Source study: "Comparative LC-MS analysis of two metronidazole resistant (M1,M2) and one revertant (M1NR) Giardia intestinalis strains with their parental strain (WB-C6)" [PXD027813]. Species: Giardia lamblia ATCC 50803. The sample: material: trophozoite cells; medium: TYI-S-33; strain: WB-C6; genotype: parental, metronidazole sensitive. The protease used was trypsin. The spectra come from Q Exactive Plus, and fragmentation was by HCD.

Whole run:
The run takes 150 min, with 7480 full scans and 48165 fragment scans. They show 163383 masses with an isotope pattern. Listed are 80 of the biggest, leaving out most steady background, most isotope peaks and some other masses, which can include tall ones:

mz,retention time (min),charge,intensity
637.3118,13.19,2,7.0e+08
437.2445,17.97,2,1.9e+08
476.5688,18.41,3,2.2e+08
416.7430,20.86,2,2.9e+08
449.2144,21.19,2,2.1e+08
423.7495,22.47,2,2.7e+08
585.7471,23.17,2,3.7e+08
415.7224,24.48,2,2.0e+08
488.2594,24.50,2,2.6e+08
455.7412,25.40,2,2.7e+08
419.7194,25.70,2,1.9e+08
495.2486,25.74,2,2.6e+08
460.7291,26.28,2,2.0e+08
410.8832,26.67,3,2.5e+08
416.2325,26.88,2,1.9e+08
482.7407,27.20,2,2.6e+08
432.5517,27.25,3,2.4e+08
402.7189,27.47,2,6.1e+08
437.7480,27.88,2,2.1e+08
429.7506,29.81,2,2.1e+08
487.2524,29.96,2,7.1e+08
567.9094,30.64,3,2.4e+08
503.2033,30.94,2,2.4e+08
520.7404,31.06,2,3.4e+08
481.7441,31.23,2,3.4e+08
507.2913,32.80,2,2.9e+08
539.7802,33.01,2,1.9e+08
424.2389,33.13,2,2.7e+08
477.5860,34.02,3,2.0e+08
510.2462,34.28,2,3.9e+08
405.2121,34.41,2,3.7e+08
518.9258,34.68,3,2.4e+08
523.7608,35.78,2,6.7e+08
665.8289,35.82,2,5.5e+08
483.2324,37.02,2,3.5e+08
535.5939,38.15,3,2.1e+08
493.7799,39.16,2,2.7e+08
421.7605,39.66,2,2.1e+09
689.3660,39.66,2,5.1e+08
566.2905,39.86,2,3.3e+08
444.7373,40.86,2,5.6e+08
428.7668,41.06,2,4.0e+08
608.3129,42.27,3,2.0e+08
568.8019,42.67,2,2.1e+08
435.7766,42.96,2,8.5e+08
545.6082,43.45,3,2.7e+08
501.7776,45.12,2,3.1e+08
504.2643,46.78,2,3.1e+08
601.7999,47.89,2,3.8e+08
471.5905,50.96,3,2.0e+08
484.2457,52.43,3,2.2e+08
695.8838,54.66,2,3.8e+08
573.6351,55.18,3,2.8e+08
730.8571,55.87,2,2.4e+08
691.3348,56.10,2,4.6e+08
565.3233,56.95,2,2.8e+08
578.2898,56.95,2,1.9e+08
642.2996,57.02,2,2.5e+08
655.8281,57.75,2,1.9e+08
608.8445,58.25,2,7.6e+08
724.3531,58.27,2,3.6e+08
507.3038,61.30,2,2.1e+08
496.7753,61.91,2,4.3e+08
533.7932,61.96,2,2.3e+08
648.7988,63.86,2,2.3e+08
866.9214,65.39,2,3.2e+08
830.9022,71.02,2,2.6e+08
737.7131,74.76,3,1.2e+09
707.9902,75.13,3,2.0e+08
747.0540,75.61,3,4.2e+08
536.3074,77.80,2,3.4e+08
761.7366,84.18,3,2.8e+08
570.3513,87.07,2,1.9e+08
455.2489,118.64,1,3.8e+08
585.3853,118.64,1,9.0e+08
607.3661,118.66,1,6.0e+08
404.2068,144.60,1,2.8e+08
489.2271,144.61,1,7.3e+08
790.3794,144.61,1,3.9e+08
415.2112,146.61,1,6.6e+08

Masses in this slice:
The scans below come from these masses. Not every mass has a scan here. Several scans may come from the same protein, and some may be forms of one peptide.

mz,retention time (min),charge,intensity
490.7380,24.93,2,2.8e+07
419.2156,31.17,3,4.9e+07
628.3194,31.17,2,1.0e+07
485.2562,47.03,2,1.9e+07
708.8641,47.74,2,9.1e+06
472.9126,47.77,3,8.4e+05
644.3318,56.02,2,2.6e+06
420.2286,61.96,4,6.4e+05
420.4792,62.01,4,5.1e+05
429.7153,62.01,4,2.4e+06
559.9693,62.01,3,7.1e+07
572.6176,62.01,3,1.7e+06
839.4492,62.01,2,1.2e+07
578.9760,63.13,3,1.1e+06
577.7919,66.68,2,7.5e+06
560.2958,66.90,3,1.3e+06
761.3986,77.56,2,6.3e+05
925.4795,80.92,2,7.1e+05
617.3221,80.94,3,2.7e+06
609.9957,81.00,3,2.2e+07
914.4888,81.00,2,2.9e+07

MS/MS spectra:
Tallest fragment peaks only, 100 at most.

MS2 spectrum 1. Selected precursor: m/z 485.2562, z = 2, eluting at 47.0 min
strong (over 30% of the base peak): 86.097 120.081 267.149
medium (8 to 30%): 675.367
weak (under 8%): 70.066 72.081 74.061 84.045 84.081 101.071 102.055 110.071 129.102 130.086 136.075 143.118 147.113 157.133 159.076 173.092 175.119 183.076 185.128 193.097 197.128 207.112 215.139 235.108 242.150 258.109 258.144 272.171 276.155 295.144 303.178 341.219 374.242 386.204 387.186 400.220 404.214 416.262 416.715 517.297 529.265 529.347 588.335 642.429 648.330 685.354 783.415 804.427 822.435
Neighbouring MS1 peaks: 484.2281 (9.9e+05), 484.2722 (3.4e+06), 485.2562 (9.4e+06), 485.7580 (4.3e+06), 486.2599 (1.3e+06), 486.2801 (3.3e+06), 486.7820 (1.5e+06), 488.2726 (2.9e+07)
Interpreted peaks:
y1 +K	147.113
y2 +E	276.155
y3 +Q	404.214
y4 +I	517.297
y5 +A	588.335
y6 +S	675.367
y7 +F	822.435
b2 +FF	295.144
y1-H2O	129.102
y1-NH3	130.086
y2-H2O	258.144
y3-H2O	386.204
y3-NH3	387.186
y7-H2O	804.427
a2	267.149
internal AI-CO	157.133
internal SA	159.076
internal AI	185.128
internal FS-CO	207.112
internal FS	235.108
internal IQ	242.150
internal QE	258.109
internal SAIQ	400.220
immonium E-H2O	84.045
immonium K-NH3	84.081
immonium L/I	86.097
immonium Q	101.071
immonium E	102.055
immonium F	120.081
Top candidate: FFSAIQEK (prob. 99%)

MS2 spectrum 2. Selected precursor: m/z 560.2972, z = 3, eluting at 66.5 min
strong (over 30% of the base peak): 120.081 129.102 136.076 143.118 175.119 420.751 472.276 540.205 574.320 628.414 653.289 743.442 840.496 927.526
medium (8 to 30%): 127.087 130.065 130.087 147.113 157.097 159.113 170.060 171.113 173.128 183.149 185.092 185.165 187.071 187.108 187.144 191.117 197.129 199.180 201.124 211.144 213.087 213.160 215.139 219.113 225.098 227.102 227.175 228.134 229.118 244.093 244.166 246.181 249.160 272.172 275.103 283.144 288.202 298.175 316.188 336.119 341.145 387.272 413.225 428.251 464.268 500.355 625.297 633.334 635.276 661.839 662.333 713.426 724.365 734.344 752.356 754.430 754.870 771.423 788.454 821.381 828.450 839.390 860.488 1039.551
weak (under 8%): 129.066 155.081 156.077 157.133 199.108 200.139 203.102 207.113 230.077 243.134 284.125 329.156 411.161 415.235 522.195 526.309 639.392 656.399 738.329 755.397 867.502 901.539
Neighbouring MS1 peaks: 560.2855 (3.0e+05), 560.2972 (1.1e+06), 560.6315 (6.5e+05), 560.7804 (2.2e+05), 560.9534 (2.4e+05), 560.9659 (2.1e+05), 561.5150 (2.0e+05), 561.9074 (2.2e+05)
Interpreted peaks:
y1 +R	175.119
y2 +L	288.202
y3 +V	387.272
y4 +I	500.355
y5 +Q	628.414
y6 +D	743.442
y7 +P	840.496
y7^2	420.751
y8 +S	927.526
y8^2	464.268
b2 +HS	225.098
b4 +N(deam)A	411.161
b5 +E	540.205
b6 +L	653.289
b7 +V	752.356
b8 +S	839.390
b5-H2O	522.195
b6-H2O	635.276
b7-H2O	734.344
b8-H2O	821.381
a6	625.297
a7	724.365
internal PDQ	341.145
Top candidate: HSN(deam)AELVSPDQIVLR (prob. 95%)

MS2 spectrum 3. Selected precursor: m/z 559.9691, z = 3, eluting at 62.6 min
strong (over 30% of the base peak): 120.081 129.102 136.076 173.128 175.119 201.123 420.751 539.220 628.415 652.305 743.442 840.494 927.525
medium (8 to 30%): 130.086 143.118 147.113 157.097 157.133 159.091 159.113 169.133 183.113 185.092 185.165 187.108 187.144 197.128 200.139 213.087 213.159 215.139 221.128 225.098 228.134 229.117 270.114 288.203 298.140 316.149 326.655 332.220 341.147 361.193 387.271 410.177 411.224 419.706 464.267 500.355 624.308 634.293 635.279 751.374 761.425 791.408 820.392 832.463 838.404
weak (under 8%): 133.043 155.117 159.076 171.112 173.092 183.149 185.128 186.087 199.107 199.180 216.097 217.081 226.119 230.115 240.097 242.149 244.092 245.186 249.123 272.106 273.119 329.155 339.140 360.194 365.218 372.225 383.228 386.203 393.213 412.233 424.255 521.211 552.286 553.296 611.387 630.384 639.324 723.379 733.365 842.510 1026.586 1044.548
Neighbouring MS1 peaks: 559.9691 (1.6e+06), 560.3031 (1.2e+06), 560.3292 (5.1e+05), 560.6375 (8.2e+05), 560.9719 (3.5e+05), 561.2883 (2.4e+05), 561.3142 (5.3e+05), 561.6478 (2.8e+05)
Relative to scan 2, this peptide measures about 0.98 Da lighter. Shared peaks include that scan's y3, y4, y5, y6, y7, y7^2, y8 and y8^2. Moved by the same mass: scan 2's b4 to 410.177, b5 to 539.220, b6 to 652.305, b7 to 751.374, b8 to 838.404.
Interpreted peaks:
y1 +R	175.119
y2 +L	288.203
y3 +V	387.271
y4 +I	500.355
y5 +Q	628.415
y6 +D	743.442
y6^2	372.225
y7 +P	840.494
y7^2	420.751
y8 +S	927.525
y8^2	464.267
y9 +V	1026.586
b2 +HS	225.098
b3 +N	339.140
b4 +A	410.177
b5 +E	539.220
b5^2	270.114
b6 +L	652.305
b6^2	326.655
b7 +V	751.374
b8 +S	838.404
b8^2	419.706
y5-NH3	611.387
y7-NH3^2	412.233
b5-H2O	521.211
b6-H2O	634.293
b6-NH3	635.279
b7-H2O	733.365
b8-H2O	820.392
a6	624.308
a7	723.379
internal SP-CO	157.097
internal VS-CO	159.113
internal SP	185.092
internal LV-CO	185.165
internal NA	186.087
internal VS	187.108
internal PD	213.087
internal LV	213.159
internal DQ-CO	216.097
internal QI	242.149
internal DQ	244.092
internal SNA	273.119
internal PDQ	341.147
internal PDQIV	553.296
Top candidate: HSNAELVSPDQIVLR (prob. 99%)

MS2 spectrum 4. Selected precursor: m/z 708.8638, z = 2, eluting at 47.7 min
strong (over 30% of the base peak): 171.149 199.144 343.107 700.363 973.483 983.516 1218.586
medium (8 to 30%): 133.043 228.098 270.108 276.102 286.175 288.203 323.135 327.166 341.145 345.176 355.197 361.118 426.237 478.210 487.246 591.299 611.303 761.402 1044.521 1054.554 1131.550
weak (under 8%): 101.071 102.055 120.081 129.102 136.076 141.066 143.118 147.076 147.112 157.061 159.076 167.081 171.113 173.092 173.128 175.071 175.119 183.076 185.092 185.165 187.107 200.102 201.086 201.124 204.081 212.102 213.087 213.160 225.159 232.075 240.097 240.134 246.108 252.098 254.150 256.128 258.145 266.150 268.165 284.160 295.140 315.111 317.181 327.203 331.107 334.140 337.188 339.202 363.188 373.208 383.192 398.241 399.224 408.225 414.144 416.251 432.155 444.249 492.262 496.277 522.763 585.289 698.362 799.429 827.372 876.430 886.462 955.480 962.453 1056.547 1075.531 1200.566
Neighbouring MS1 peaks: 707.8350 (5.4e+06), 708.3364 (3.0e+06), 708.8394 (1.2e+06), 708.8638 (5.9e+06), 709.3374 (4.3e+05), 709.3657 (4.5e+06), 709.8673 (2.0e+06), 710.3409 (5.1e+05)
Interpreted peaks:
y1 +K	147.112
y3 +SE	363.188
y4 +D	478.210
y5 +I	591.299
y7 +GI	761.402
y8 +D	876.430
y9 +P	973.483
y9^2	487.246
y10 +A	1044.521
y10^2	522.763
y11 +S	1131.550
y12 +S	1218.586
b2 +VV	199.144
b3 +S	286.175
b4 +S	373.208
b5 +A	444.249
b11	1054.554
y1-H2O	129.102
y2-H2O	258.145
y3-H2O	345.176
y9-H2O	955.480
y12-H2O	1200.566
b3-H2O	268.165
b4-H2O	355.197
b5-H2O	426.237
a2	171.149
a5	416.251
internal SA-H2O	141.066
internal GI-CO	143.118
internal SS-CO	147.076
internal SS-H2O	157.061
internal SA	159.076
internal GI	171.113
internal SS	175.071
internal PD-CO	185.092
internal VS	187.107
internal PD	213.087
internal SSA-H2O	228.098
internal SSA	246.108
internal SAP	256.128
internal PDG	270.108
internal APDG	341.145
internal PDGI	383.192
internal DGII	399.224
internal PDGII	496.277
internal PDGIID	611.303
immonium E	102.055
Top candidate: VVSSAPDGIIDSEK (prob. 99%)

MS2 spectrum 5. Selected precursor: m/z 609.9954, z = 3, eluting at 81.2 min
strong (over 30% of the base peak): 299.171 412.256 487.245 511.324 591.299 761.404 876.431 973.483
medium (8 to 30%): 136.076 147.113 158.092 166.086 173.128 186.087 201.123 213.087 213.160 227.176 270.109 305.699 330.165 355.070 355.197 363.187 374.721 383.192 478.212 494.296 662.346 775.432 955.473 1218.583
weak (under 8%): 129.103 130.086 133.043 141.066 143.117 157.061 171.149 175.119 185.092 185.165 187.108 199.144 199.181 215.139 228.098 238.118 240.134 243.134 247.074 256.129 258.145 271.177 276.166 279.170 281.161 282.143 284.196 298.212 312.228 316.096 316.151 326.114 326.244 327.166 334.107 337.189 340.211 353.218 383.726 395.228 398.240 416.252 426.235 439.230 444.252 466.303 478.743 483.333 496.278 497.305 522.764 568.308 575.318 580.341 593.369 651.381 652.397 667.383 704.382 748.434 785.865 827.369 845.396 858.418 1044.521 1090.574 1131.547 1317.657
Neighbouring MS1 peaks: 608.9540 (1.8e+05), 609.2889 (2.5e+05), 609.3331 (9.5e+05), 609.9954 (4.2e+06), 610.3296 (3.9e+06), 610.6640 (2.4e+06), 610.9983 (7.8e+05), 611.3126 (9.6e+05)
Against scan 4, this peptide measures about 411.25 Da heavier. Recurring here: that scan's y7, y8, y9, y9^2, y10, y10^2, y11 and y12.
Interpreted peaks:
y1 +K	147.113
y3 +SE	363.187
y4 +D	478.212
y5 +I	591.299
y6 +I	704.382
y7 +G	761.404
y8 +D	876.431
y9 +P	973.483
y9^2	487.245
y10 +A	1044.521
y10^2	522.764
y11 +S	1131.547
y12 +S	1218.583
y13 +V	1317.657
b2 +NA	186.087
b3 +L	299.171
b4 +L	412.256
b5 +V	511.324
y1-H2O	129.103
y1-NH3	130.086
y2-H2O	258.145
y8-H2O	858.418
y9-H2O	955.473
b3-H2O	281.161
b3-NH3	282.143
b4-NH3	395.228
b5-NH3	494.296
b6-NH3	593.369
a2	158.092
a3	271.177
internal VV-CO	171.149
internal PD-CO	185.092
internal LV-CO	185.165
internal VS	187.108
internal VV	199.144
internal LL-CO	199.181
internal PD	213.087
internal LV	213.160
internal LL	227.176
internal SAP-H2O	238.118
internal SAP	256.129
internal PDG	270.109
internal GII	284.196
internal ALL	298.212
internal LVV	312.228
internal IDS	316.151
internal LLV	326.244
internal PDGI	383.192
internal PDGII	496.278
Top candidate: NALLVVSSAPDGIIDSEK (prob. 99%)

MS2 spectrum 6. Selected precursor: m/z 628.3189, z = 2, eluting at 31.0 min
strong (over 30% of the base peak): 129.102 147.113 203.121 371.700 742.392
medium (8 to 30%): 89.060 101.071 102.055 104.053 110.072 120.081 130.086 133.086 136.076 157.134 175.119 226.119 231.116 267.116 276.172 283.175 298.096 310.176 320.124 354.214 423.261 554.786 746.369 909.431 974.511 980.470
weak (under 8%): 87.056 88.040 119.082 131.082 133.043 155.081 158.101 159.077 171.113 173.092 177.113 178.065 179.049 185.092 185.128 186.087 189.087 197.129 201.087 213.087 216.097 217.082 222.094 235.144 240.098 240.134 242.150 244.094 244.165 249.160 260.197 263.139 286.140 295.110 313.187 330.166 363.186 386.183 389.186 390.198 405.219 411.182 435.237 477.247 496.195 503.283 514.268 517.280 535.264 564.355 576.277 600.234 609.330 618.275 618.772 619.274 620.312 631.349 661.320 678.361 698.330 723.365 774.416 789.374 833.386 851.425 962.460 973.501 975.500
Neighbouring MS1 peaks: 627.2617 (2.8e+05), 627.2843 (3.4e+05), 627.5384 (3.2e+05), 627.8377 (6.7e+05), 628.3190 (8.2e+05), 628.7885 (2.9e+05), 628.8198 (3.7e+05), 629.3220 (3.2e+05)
Interpreted peaks:
y1 +K	147.113
y2 +L	260.197
y3 +Y	423.261
y5 +AD	609.330
y6 +N	723.365
y7 +Q	851.425
y8 +E	980.470
y9^2 +K	554.786
b2 +FK	276.172
b3 +E	405.219
b7	833.386
y1-H2O	129.102
y1-NH3	130.086
y8-H2O	962.460
immonium N	87.056
immonium D	88.040
immonium Q	101.071
immonium E	102.055
immonium F	120.081
immonium Y	136.076
Top candidate: FKEQNADYLK (prob. 99%)

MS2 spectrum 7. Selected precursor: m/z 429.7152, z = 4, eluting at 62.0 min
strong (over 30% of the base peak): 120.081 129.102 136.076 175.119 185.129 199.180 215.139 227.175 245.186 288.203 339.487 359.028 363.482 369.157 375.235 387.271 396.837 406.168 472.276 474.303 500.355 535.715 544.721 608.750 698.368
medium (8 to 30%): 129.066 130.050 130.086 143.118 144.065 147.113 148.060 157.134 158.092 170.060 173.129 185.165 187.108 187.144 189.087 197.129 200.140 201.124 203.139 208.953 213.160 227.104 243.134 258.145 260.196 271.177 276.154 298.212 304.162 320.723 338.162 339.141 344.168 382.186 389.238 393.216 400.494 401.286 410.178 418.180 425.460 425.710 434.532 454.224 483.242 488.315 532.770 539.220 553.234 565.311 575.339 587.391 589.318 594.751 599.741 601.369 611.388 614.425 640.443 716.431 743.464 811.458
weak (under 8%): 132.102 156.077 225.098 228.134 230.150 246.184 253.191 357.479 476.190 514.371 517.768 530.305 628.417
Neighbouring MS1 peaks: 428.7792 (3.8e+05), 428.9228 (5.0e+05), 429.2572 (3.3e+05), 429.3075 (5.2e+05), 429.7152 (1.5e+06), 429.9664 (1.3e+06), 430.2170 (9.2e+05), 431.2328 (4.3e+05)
Compared with scan 3, the neutral mass is about 37.95 Da heavier. Recurring here: that scan's b3, b4, b5, y1, y2, y3, y4 and y5. Shifted by that mass, divided by the ion's charge: scan 3's y8^2 to 483.242.
Interpreted peaks:
y1 +R	175.119
y2 +L	288.203
y3 +V	387.271
y4 +I	500.355
y5 +Q	628.417
y8^2 +SPD(ca)	483.242
y9^2 +V	532.770
y10^2 +L	589.318
b2 +HS	225.098
b3 +N	339.141
b4 +A	410.178
b5 +E	539.220
b10^2	544.721
b11^2 +Q	608.750
y1-NH3	158.092
y2-NH3	271.177
y5-NH3	611.388
b10-H2O^2	535.715
b11-H2O^2	599.741
a4	382.186
parent-NH3^4	425.460
parent-NH3^4+i	425.710
Top candidate: HSNAELVSPDQIVLR with a calcium ion in place of two protons (+37.947 Da) (unlocalised) (prob. 90%)

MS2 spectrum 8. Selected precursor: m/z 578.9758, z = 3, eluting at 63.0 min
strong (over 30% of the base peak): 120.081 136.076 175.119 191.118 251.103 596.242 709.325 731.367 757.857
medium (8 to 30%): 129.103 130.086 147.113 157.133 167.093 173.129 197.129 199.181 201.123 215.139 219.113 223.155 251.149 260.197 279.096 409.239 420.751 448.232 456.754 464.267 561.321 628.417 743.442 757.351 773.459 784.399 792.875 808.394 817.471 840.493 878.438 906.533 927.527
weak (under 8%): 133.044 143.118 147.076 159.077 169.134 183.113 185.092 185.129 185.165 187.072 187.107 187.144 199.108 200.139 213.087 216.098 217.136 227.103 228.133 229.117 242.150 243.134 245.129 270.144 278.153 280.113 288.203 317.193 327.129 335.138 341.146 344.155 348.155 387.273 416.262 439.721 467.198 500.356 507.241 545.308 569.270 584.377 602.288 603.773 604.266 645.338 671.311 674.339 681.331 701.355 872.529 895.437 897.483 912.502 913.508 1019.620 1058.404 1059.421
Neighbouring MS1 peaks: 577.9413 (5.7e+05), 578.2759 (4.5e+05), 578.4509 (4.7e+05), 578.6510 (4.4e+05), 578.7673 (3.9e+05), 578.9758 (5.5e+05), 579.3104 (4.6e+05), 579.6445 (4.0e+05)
Relative to scan 3, the neutral mass is about 57.02 Da heavier. Recurring here: that scan's y3, y4, y5, y6, y7, y7^2, y8 and y8^2. Moved by the same mass: that scan's b4 to 467.198, b5 to 596.242, b6 to 709.325, b7 to 808.394, b8 to 895.437.
Interpreted peaks:
y1 +R	175.119
y2 +L	288.203
y3 +V	387.273
y4 +I	500.356
y5 +Q	628.417
y6 +D	743.442
y7 +P	840.493
y7^2	420.751
y8 +S	927.527
y8^2	464.267
b4	467.198
b5 +E	596.242
b6 +L	709.325
b7 +V	808.394
b8 +S	895.437
a1	167.093
a6	681.331
internal PDQ	341.146
Top candidate: H(cam)SNAELVSPDQIVLR (prob. 50%) / (cam)-HSNAELVSPDQIVLR (prob. 15%) / anything else (prob. 35%)
The fragments leave the site open.

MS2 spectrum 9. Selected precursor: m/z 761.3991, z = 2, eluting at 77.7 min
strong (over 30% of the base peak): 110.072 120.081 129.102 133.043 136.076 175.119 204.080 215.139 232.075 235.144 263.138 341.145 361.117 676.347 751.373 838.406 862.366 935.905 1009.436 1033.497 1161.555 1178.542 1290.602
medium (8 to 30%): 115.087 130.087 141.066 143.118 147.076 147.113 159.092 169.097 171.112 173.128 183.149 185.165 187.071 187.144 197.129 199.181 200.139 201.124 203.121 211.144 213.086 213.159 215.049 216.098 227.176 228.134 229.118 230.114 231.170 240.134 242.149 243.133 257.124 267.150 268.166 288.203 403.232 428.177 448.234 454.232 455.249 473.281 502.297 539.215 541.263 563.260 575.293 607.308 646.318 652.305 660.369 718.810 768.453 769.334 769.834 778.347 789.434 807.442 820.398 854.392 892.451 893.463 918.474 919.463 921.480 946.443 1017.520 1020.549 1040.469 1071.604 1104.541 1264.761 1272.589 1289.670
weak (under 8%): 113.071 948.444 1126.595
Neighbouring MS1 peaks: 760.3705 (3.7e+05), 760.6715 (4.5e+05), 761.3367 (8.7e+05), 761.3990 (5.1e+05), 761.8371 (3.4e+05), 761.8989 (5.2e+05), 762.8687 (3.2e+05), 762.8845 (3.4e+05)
Relative to scan 3, this peptide measures about 156.10 Da lighter. Shared peaks include scan 3's b5, b6, b7 and b8. Moved by the same mass: scan 3's y3 to 231.170 (y2 here).
Interpreted peaks:
y2 +VL	231.170
b5	539.215
b6 +L	652.305
b7 +V	751.373
b8 +S	838.406
b11 +PDQ	1178.542
b12^2 +I	646.318
y2-H2O	213.159
b8-H2O	820.398
immonium H	110.072
Top candidate: HSNAELVSPDQIVL (prob. 85%) / anything else (prob. 15%)

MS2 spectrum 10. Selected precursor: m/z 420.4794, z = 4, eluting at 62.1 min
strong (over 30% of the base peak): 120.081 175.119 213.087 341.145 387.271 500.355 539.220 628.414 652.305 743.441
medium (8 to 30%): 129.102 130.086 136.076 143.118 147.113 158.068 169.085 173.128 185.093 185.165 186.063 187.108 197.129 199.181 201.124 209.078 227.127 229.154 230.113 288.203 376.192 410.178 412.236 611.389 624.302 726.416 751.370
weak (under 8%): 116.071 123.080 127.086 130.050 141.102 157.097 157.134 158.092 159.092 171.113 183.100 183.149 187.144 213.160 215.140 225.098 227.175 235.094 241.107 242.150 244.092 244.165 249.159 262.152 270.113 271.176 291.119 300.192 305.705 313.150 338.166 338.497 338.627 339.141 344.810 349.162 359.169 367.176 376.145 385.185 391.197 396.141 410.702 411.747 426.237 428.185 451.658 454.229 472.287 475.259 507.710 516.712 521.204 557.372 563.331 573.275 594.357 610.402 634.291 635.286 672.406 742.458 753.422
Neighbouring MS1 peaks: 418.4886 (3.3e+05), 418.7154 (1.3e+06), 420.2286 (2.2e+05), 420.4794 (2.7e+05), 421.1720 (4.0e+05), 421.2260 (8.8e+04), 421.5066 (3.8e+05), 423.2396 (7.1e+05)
Interpreted peaks:
y1 +R	175.119
y2 +L	288.203
y3 +V	387.271
y4 +I	500.355
y5 +Q	628.414
y6 +D	743.441
b2 +HS	225.098
b3 +N	339.141
b4 +A	410.178
b5 +E	539.220
b5^2	270.113
b6 +L	652.305
b7 +V	751.370
b7^2	376.192
y1-NH3	158.092
y2-NH3	271.176
y5-NH3	611.389
y6-NH3	726.416
y7-H2O^2	411.747
y7-NH3^2	412.236
b6-H2O	634.291
b8-H2O^2	410.702
internal SP-CO	157.097
internal SP	185.093
internal LV-CO	185.165
internal VS	187.108
internal PD	213.087
internal LV	213.160
internal QI	242.150
internal DQ	244.092
internal LVS	300.192
internal PDQ	341.145
internal PDQI	454.229
Top candidate: HSNAELVSPDQIVLR with an M+1 precursor (prob. 99%)

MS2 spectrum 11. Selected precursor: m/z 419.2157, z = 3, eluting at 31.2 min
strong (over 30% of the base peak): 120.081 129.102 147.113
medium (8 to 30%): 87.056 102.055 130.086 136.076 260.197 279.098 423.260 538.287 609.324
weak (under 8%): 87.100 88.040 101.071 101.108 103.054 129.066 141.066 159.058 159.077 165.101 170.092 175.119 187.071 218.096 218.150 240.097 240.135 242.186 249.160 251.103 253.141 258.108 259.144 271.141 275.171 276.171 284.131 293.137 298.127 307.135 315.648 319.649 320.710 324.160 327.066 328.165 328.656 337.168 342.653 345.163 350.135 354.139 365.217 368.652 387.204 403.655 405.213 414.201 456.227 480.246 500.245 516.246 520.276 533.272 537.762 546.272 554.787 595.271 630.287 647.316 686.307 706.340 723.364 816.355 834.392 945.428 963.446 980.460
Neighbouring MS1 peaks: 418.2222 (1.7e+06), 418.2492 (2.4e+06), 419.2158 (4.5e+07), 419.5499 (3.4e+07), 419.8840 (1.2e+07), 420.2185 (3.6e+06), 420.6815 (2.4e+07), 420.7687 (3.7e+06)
Same neutral mass as scan 6, at another charge and at about the same time. The peaks in common include that scan's b3, y1, y2, y3, y5, y6, y8 and y9^2.
Interpreted peaks:
y1 +K	147.113
y2 +L	260.197
y3 +Y	423.260
y4 +D	538.287
y5 +A	609.324
y6 +N	723.364
y8 +EQ	980.460
y9^2 +K	554.787
b2 +FK	276.171
b3 +E	405.213
b4 +Q	533.272
b5 +N	647.316
b5^2	324.160
y1-H2O	129.102
y1-NH3	130.086
y2-H2O	242.186
y4-H2O	520.276
y6-NH3	706.340
y7-NH3	834.392
y8-NH3	963.446
b2-NH3	259.144
b3-H2O	387.204
b4-NH3	516.246
b5-NH3	630.287
b5-NH3^2	315.648
b7-NH3	816.355
internal AD-CO	159.077
internal AD	187.071
internal EQ-H2O	240.097
internal DY-CO	251.103
internal EQ	258.108
internal DY	279.098
internal ADY	350.135
internal KEQN	500.245
immonium N	87.056
immonium D	88.040
immonium Q	101.071
immonium K	101.108
immonium E	102.055
immonium F	120.081
immonium Y	136.076
Top candidate: FKEQNADYLK (prob. 99%)

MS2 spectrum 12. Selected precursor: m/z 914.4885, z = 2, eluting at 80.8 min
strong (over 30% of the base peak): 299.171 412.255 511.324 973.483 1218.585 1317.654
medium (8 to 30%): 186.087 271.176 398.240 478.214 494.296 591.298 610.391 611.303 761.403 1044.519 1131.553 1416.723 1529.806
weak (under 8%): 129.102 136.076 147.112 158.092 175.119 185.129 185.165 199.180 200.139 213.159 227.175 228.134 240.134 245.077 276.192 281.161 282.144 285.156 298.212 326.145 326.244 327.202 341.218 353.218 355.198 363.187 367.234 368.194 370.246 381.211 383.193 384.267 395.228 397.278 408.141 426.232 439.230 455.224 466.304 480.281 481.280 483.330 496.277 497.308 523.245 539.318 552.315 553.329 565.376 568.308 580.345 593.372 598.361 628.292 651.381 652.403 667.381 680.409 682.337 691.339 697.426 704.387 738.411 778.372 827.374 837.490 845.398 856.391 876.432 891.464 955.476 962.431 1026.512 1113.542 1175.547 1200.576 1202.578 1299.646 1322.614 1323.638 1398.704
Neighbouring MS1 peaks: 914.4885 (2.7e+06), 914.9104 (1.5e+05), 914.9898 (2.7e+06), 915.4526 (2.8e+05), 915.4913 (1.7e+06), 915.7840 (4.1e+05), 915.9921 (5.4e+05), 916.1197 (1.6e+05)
Same neutral mass as scan 5, at another charge and at about the same time. Recurring here: that scan's y6, y7, y8, y9, y10, y11, y12 and y13.
Interpreted peaks:
y1 +K	147.112
y3 +SE	363.187
y4 +D	478.214
y5 +I	591.298
y6 +I	704.387
y7 +G	761.403
y8 +D	876.432
y9 +P	973.483
y10 +A	1044.519
y11 +S	1131.553
y12 +S	1218.585
y13 +V	1317.654
y14 +V	1416.723
y15 +L	1529.806
b2 +NA	186.087
b3 +L	299.171
b4 +L	412.255
b5 +V	511.324
b6 +V	610.391
b7 +S	697.426
y1-H2O	129.102
y9-H2O	955.476
y10-H2O	1026.512
y11-H2O	1113.542
y12-H2O	1200.576
y13-H2O	1299.646
y14-H2O	1398.704
b3-H2O	281.161
b3-NH3	282.144
b4-NH3	395.228
b5-NH3	494.296
b9-H2O	837.490
a2	158.092
a3	271.176
a5	483.330
internal AL	185.129
internal LV-CO	185.165
internal LL-CO	199.180
internal LV	213.159
internal LL	227.175
internal ALL	298.212
internal LLV	326.244
internal PDGI	383.193
internal ALLV	397.278
internal PDGII	496.277
internal PDGIID	611.303
Top candidate: NALLVVSSAPDGIIDSEK (prob. 99%)

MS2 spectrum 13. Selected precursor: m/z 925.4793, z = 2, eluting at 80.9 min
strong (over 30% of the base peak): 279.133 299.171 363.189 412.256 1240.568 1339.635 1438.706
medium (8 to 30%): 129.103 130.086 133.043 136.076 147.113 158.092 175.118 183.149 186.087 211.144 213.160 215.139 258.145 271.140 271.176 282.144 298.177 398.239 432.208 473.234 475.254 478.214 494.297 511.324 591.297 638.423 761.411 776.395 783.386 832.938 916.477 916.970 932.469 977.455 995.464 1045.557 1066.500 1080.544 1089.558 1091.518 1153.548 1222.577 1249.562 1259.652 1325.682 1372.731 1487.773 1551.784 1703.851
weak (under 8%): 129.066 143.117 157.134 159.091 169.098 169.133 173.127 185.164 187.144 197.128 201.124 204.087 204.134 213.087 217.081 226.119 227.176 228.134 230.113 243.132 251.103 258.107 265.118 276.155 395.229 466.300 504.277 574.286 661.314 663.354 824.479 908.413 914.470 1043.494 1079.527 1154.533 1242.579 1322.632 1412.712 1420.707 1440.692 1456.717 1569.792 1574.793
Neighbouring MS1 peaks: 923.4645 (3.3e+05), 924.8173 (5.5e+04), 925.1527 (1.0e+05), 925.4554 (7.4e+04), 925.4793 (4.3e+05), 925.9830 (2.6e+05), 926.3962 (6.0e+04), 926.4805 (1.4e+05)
Compared with scan 5, this peptide measures about 21.98 Da heavier. Shared peaks include scan 5's b3, b4, b5, y1, y3, y4, y5 and y7. Moved by the same mass: scan 5's y9 to 995.464, y10 to 1066.500, y12 to 1240.568, y13 to 1339.635.
Interpreted peaks:
y1 +K	147.113
y2 +E	276.155
y3 +S	363.189
y4 +D	478.214
y5 +I	591.297
y7 +GI	761.411
y9 +PD(na)	995.464
y10 +A	1066.500
y12 +SS	1240.568
y13 +V	1339.635
y14 +V	1438.706
y15 +L	1551.784
y15^2	776.395
y16^2 +L	832.938
b2 +NA	186.087
b3 +L	299.171
b4 +L	412.256
b5 +V	511.324
b11	1089.558
b13 +GI	1259.652
b14 +I	1372.731
b15 +D	1487.773
b16 +S	1574.793
b17 +E	1703.851
y1-H2O	129.103
y1-NH3	130.086
y2-H2O	258.145
y9-H2O	977.455
y13-H2O^2	661.314
y14-H2O	1420.707
b3-NH3	282.144
b4-NH3	395.229
b5-NH3	494.297
a2	158.092
a3	271.176
parent-H2O^2	916.477
parent-NH3^2	916.970
internal AP	169.098
internal LV-CO	185.164
internal LV	213.160
internal SE	217.081
internal LL	227.176
Top candidate: NALLVVSSAPDGIIDSEK, carrying a sodium ion in place of a proton (+21.982 Da) at an undetermined site (prob. 90%)

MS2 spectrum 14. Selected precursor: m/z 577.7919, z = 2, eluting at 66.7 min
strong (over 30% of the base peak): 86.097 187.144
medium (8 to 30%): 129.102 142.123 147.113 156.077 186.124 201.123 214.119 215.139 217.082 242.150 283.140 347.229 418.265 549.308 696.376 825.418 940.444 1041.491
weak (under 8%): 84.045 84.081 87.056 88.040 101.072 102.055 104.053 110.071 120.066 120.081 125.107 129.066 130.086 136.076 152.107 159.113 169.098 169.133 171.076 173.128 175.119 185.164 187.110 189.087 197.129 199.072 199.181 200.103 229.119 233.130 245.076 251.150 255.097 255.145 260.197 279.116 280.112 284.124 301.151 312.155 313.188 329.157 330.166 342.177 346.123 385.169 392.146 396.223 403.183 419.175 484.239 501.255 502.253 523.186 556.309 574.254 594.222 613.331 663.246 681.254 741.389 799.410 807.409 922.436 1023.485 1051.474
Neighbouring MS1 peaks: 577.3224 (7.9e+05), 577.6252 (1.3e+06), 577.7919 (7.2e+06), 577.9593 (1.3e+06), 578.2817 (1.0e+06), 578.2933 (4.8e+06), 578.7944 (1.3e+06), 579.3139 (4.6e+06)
Interpreted peaks:
y1 +K	147.113
y2 +I	260.197
y3 +S	347.229
y4 +A	418.265
y5 +M	549.308
y6 +F	696.376
y7 +E	825.418
y8 +D	940.444
y9 +T	1041.491
b2 +LT	215.139
b3 +D	330.166
y1-H2O	129.102
y1-NH3	130.086
y7-H2O	807.409
y8-H2O	922.436
y9-H2O	1023.485
b2-H2O	197.129
b3-H2O	312.155
a2	187.144
internal SI-CO	173.128
internal TD-CO	189.087
internal TD-H2O	199.072
internal SI	201.123
internal TD	217.082
internal DE	245.076
internal FM	279.116
internal TDE	346.123
internal DEF	392.146
internal DEFM	523.186
immonium E-H2O	84.045
immonium K-NH3	84.081
immonium L/I	86.097
immonium D	88.040
immonium E	102.055
immonium M	104.053
immonium F	120.081
Top candidate: LTDEFMASIK (prob. 99%)

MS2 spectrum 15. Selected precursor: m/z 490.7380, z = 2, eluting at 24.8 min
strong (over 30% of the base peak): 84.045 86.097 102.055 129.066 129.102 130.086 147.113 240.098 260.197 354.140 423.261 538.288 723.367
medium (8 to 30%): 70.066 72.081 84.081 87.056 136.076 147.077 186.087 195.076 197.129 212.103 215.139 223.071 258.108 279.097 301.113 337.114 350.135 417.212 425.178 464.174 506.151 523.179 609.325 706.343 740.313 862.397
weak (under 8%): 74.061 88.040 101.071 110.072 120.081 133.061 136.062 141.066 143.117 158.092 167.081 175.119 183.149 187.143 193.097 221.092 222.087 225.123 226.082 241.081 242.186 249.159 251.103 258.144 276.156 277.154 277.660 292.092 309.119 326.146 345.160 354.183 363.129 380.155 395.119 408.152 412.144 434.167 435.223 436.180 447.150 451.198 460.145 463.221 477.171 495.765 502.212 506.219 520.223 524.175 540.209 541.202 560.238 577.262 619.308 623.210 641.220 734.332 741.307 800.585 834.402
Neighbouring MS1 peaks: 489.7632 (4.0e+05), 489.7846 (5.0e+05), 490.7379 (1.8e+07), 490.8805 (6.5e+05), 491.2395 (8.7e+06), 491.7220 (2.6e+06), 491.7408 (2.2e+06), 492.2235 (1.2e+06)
Compared with scan 6, the neutral mass is about 275.16 Da lighter. Recurring here: that scan's y1, y2, y3, y5 and y6.
Interpreted peaks:
y1 +K	147.113
y2 +L	260.197
y3 +Y	423.261
y4 +D	538.288
y5 +A	609.325
y6 +N	723.367
b2 +EQ	258.108
y1-H2O	129.102
y1-NH3	130.086
y2-H2O	242.186
y6-NH3	706.343
y7-NH3	834.402
y7-H2O^2	417.212
b2-H2O	240.098
b2-NH3	241.081
b3-H2O	354.140
b4-H2O	425.178
b5-H2O	540.209
a1	102.055
internal NA-CO	158.092
internal NA	186.087
internal YL-CO	249.159
internal DY-CO	251.103
internal YL	277.154
internal DY	279.097
internal NAD	301.113
internal ADY	350.135
internal ADYL	463.221
internal NADY	464.174
immonium E-H2O	84.045
immonium K-NH3	84.081
immonium L/I	86.097
immonium N	87.056
immonium D	88.040
immonium Q	101.071
immonium Y	136.076
Top candidate: EQNADYLK (prob. 99%)

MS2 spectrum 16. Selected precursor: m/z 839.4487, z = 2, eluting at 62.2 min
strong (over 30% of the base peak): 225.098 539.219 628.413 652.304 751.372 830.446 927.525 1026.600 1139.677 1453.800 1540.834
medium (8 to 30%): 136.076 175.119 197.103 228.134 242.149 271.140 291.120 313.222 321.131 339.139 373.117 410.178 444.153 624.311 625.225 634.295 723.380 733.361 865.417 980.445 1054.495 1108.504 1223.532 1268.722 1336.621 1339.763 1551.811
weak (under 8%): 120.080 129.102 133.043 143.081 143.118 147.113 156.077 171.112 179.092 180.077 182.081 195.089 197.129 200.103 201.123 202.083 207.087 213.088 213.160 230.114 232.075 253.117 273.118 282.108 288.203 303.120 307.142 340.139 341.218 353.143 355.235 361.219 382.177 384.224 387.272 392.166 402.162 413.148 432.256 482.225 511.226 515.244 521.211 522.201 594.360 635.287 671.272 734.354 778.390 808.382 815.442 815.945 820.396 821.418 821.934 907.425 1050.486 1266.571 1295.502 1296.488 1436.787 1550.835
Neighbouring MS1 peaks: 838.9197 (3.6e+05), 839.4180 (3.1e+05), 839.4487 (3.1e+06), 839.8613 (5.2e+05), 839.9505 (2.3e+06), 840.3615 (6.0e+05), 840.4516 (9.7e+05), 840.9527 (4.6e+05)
Same neutral mass as scan 3, at another charge and at about the same time. Recurring here: that scan's b6, b7, y1, y2, y3, y5, y8 and y9.
Interpreted peaks:
y1 +R	175.119
y2 +L	288.203
y3 +V	387.272
y5 +QI	628.413
y8 +SPD	927.525
y9 +V	1026.600
y10 +L	1139.677
y11 +E	1268.722
y12 +A	1339.763
y13 +N	1453.800
y14 +S	1540.834
b2 +HS	225.098
b3 +N	339.139
b4 +A	410.178
b5 +E	539.219
b6 +L	652.304
b7 +V	751.372
b10 +SPD	1050.486
b2-H2O	207.087
b3-H2O	321.131
b4-H2O	392.166
b5-H2O	521.211
b6-H2O	634.295
b7-H2O	733.361
b8-H2O	820.396
a2	197.103
a5	511.226
a6	624.311
a7	723.380
parent-H2O^2	830.446
internal SN	202.083
internal PD	213.088
internal LV	213.160
internal QI	242.149
internal SNA	273.118
internal QIV	341.218
internal SNAE	402.162
Top candidate: HSNAELVSPDQIVLR (prob. 99%)

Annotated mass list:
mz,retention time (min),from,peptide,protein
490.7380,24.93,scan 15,EQNADYLK,Uncharacterized protein (A8BHN6)
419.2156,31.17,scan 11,FKEQNADYLK,Uncharacterized protein (A8BHN6)
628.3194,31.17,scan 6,FKEQNADYLK,Uncharacterized protein (A8BHN6)
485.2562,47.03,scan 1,FFSAIQEK,Uncharacterized protein (A8BHN6)
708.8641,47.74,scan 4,VVSSAPDGIIDSEK,Uncharacterized protein (A8BHN6)
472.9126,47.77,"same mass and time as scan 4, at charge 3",VVSSAPDGIIDSEK,Uncharacterized protein (A8BHN6)
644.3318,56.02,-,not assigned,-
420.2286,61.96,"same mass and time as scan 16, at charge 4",HSNAELVSPDQIVLR,Uncharacterized protein (A8BHN6)
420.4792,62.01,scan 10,HSNAELVSPDQIVLR with an M+1 precursor,Uncharacterized protein (A8BHN6)
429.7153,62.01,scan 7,HSNAELVSPDQIVLR with a calcium ion in place of two protons (+37.947 Da); the site is not settled,Uncharacterized protein (A8BHN6)
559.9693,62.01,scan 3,HSNAELVSPDQIVLR,Uncharacterized protein (A8BHN6)
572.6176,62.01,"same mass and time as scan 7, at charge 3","HSNAELVSPDQIVLR plus a calcium ion in place of two protons (+37.947 Da), site not determined",Uncharacterized protein (A8BHN6)
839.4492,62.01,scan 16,HSNAELVSPDQIVLR,Uncharacterized protein (A8BHN6)
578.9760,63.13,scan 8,H(cam)SNAELVSPDQIVLR (uncertain),"Uncharacterized protein (A8BHN6), if the peptide is right"
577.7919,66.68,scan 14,LTDEFMASIK,Uncharacterized protein (A8BHN6)
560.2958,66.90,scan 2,HSN(deam)AELVSPDQIVLR,Uncharacterized protein (A8BHN6)
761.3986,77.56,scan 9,HSNAELVSPDQIVL,Uncharacterized protein (A8BHN6)
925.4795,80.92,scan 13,NALLVVSSAPDGIIDSEK with a sodium ion in place of a proton (+21.982 Da); the site is not settled,Uncharacterized protein (A8BHN6)
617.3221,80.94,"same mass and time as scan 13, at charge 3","NALLVVSSAPDGIIDSEK plus a sodium ion in place of a proton (+21.982 Da), site not determined",Uncharacterized protein (A8BHN6)
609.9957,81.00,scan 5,NALLVVSSAPDGIIDSEK,Uncharacterized protein (A8BHN6)
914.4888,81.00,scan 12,NALLVVSSAPDGIIDSEK,Uncharacterized protein (A8BHN6)

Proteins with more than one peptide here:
- Scans 1, 2, 3, 4, 5, 6, 7, 9, 10, 11, 12, 13, 14, 15 and 16: 8 peptides of Uncharacterized protein (GL50803_0021628, A8BHN6). These scans cover residues 10-19, 53-75, 89-98 and 102-119 of its 383 residues. Scan 8 may belong here too.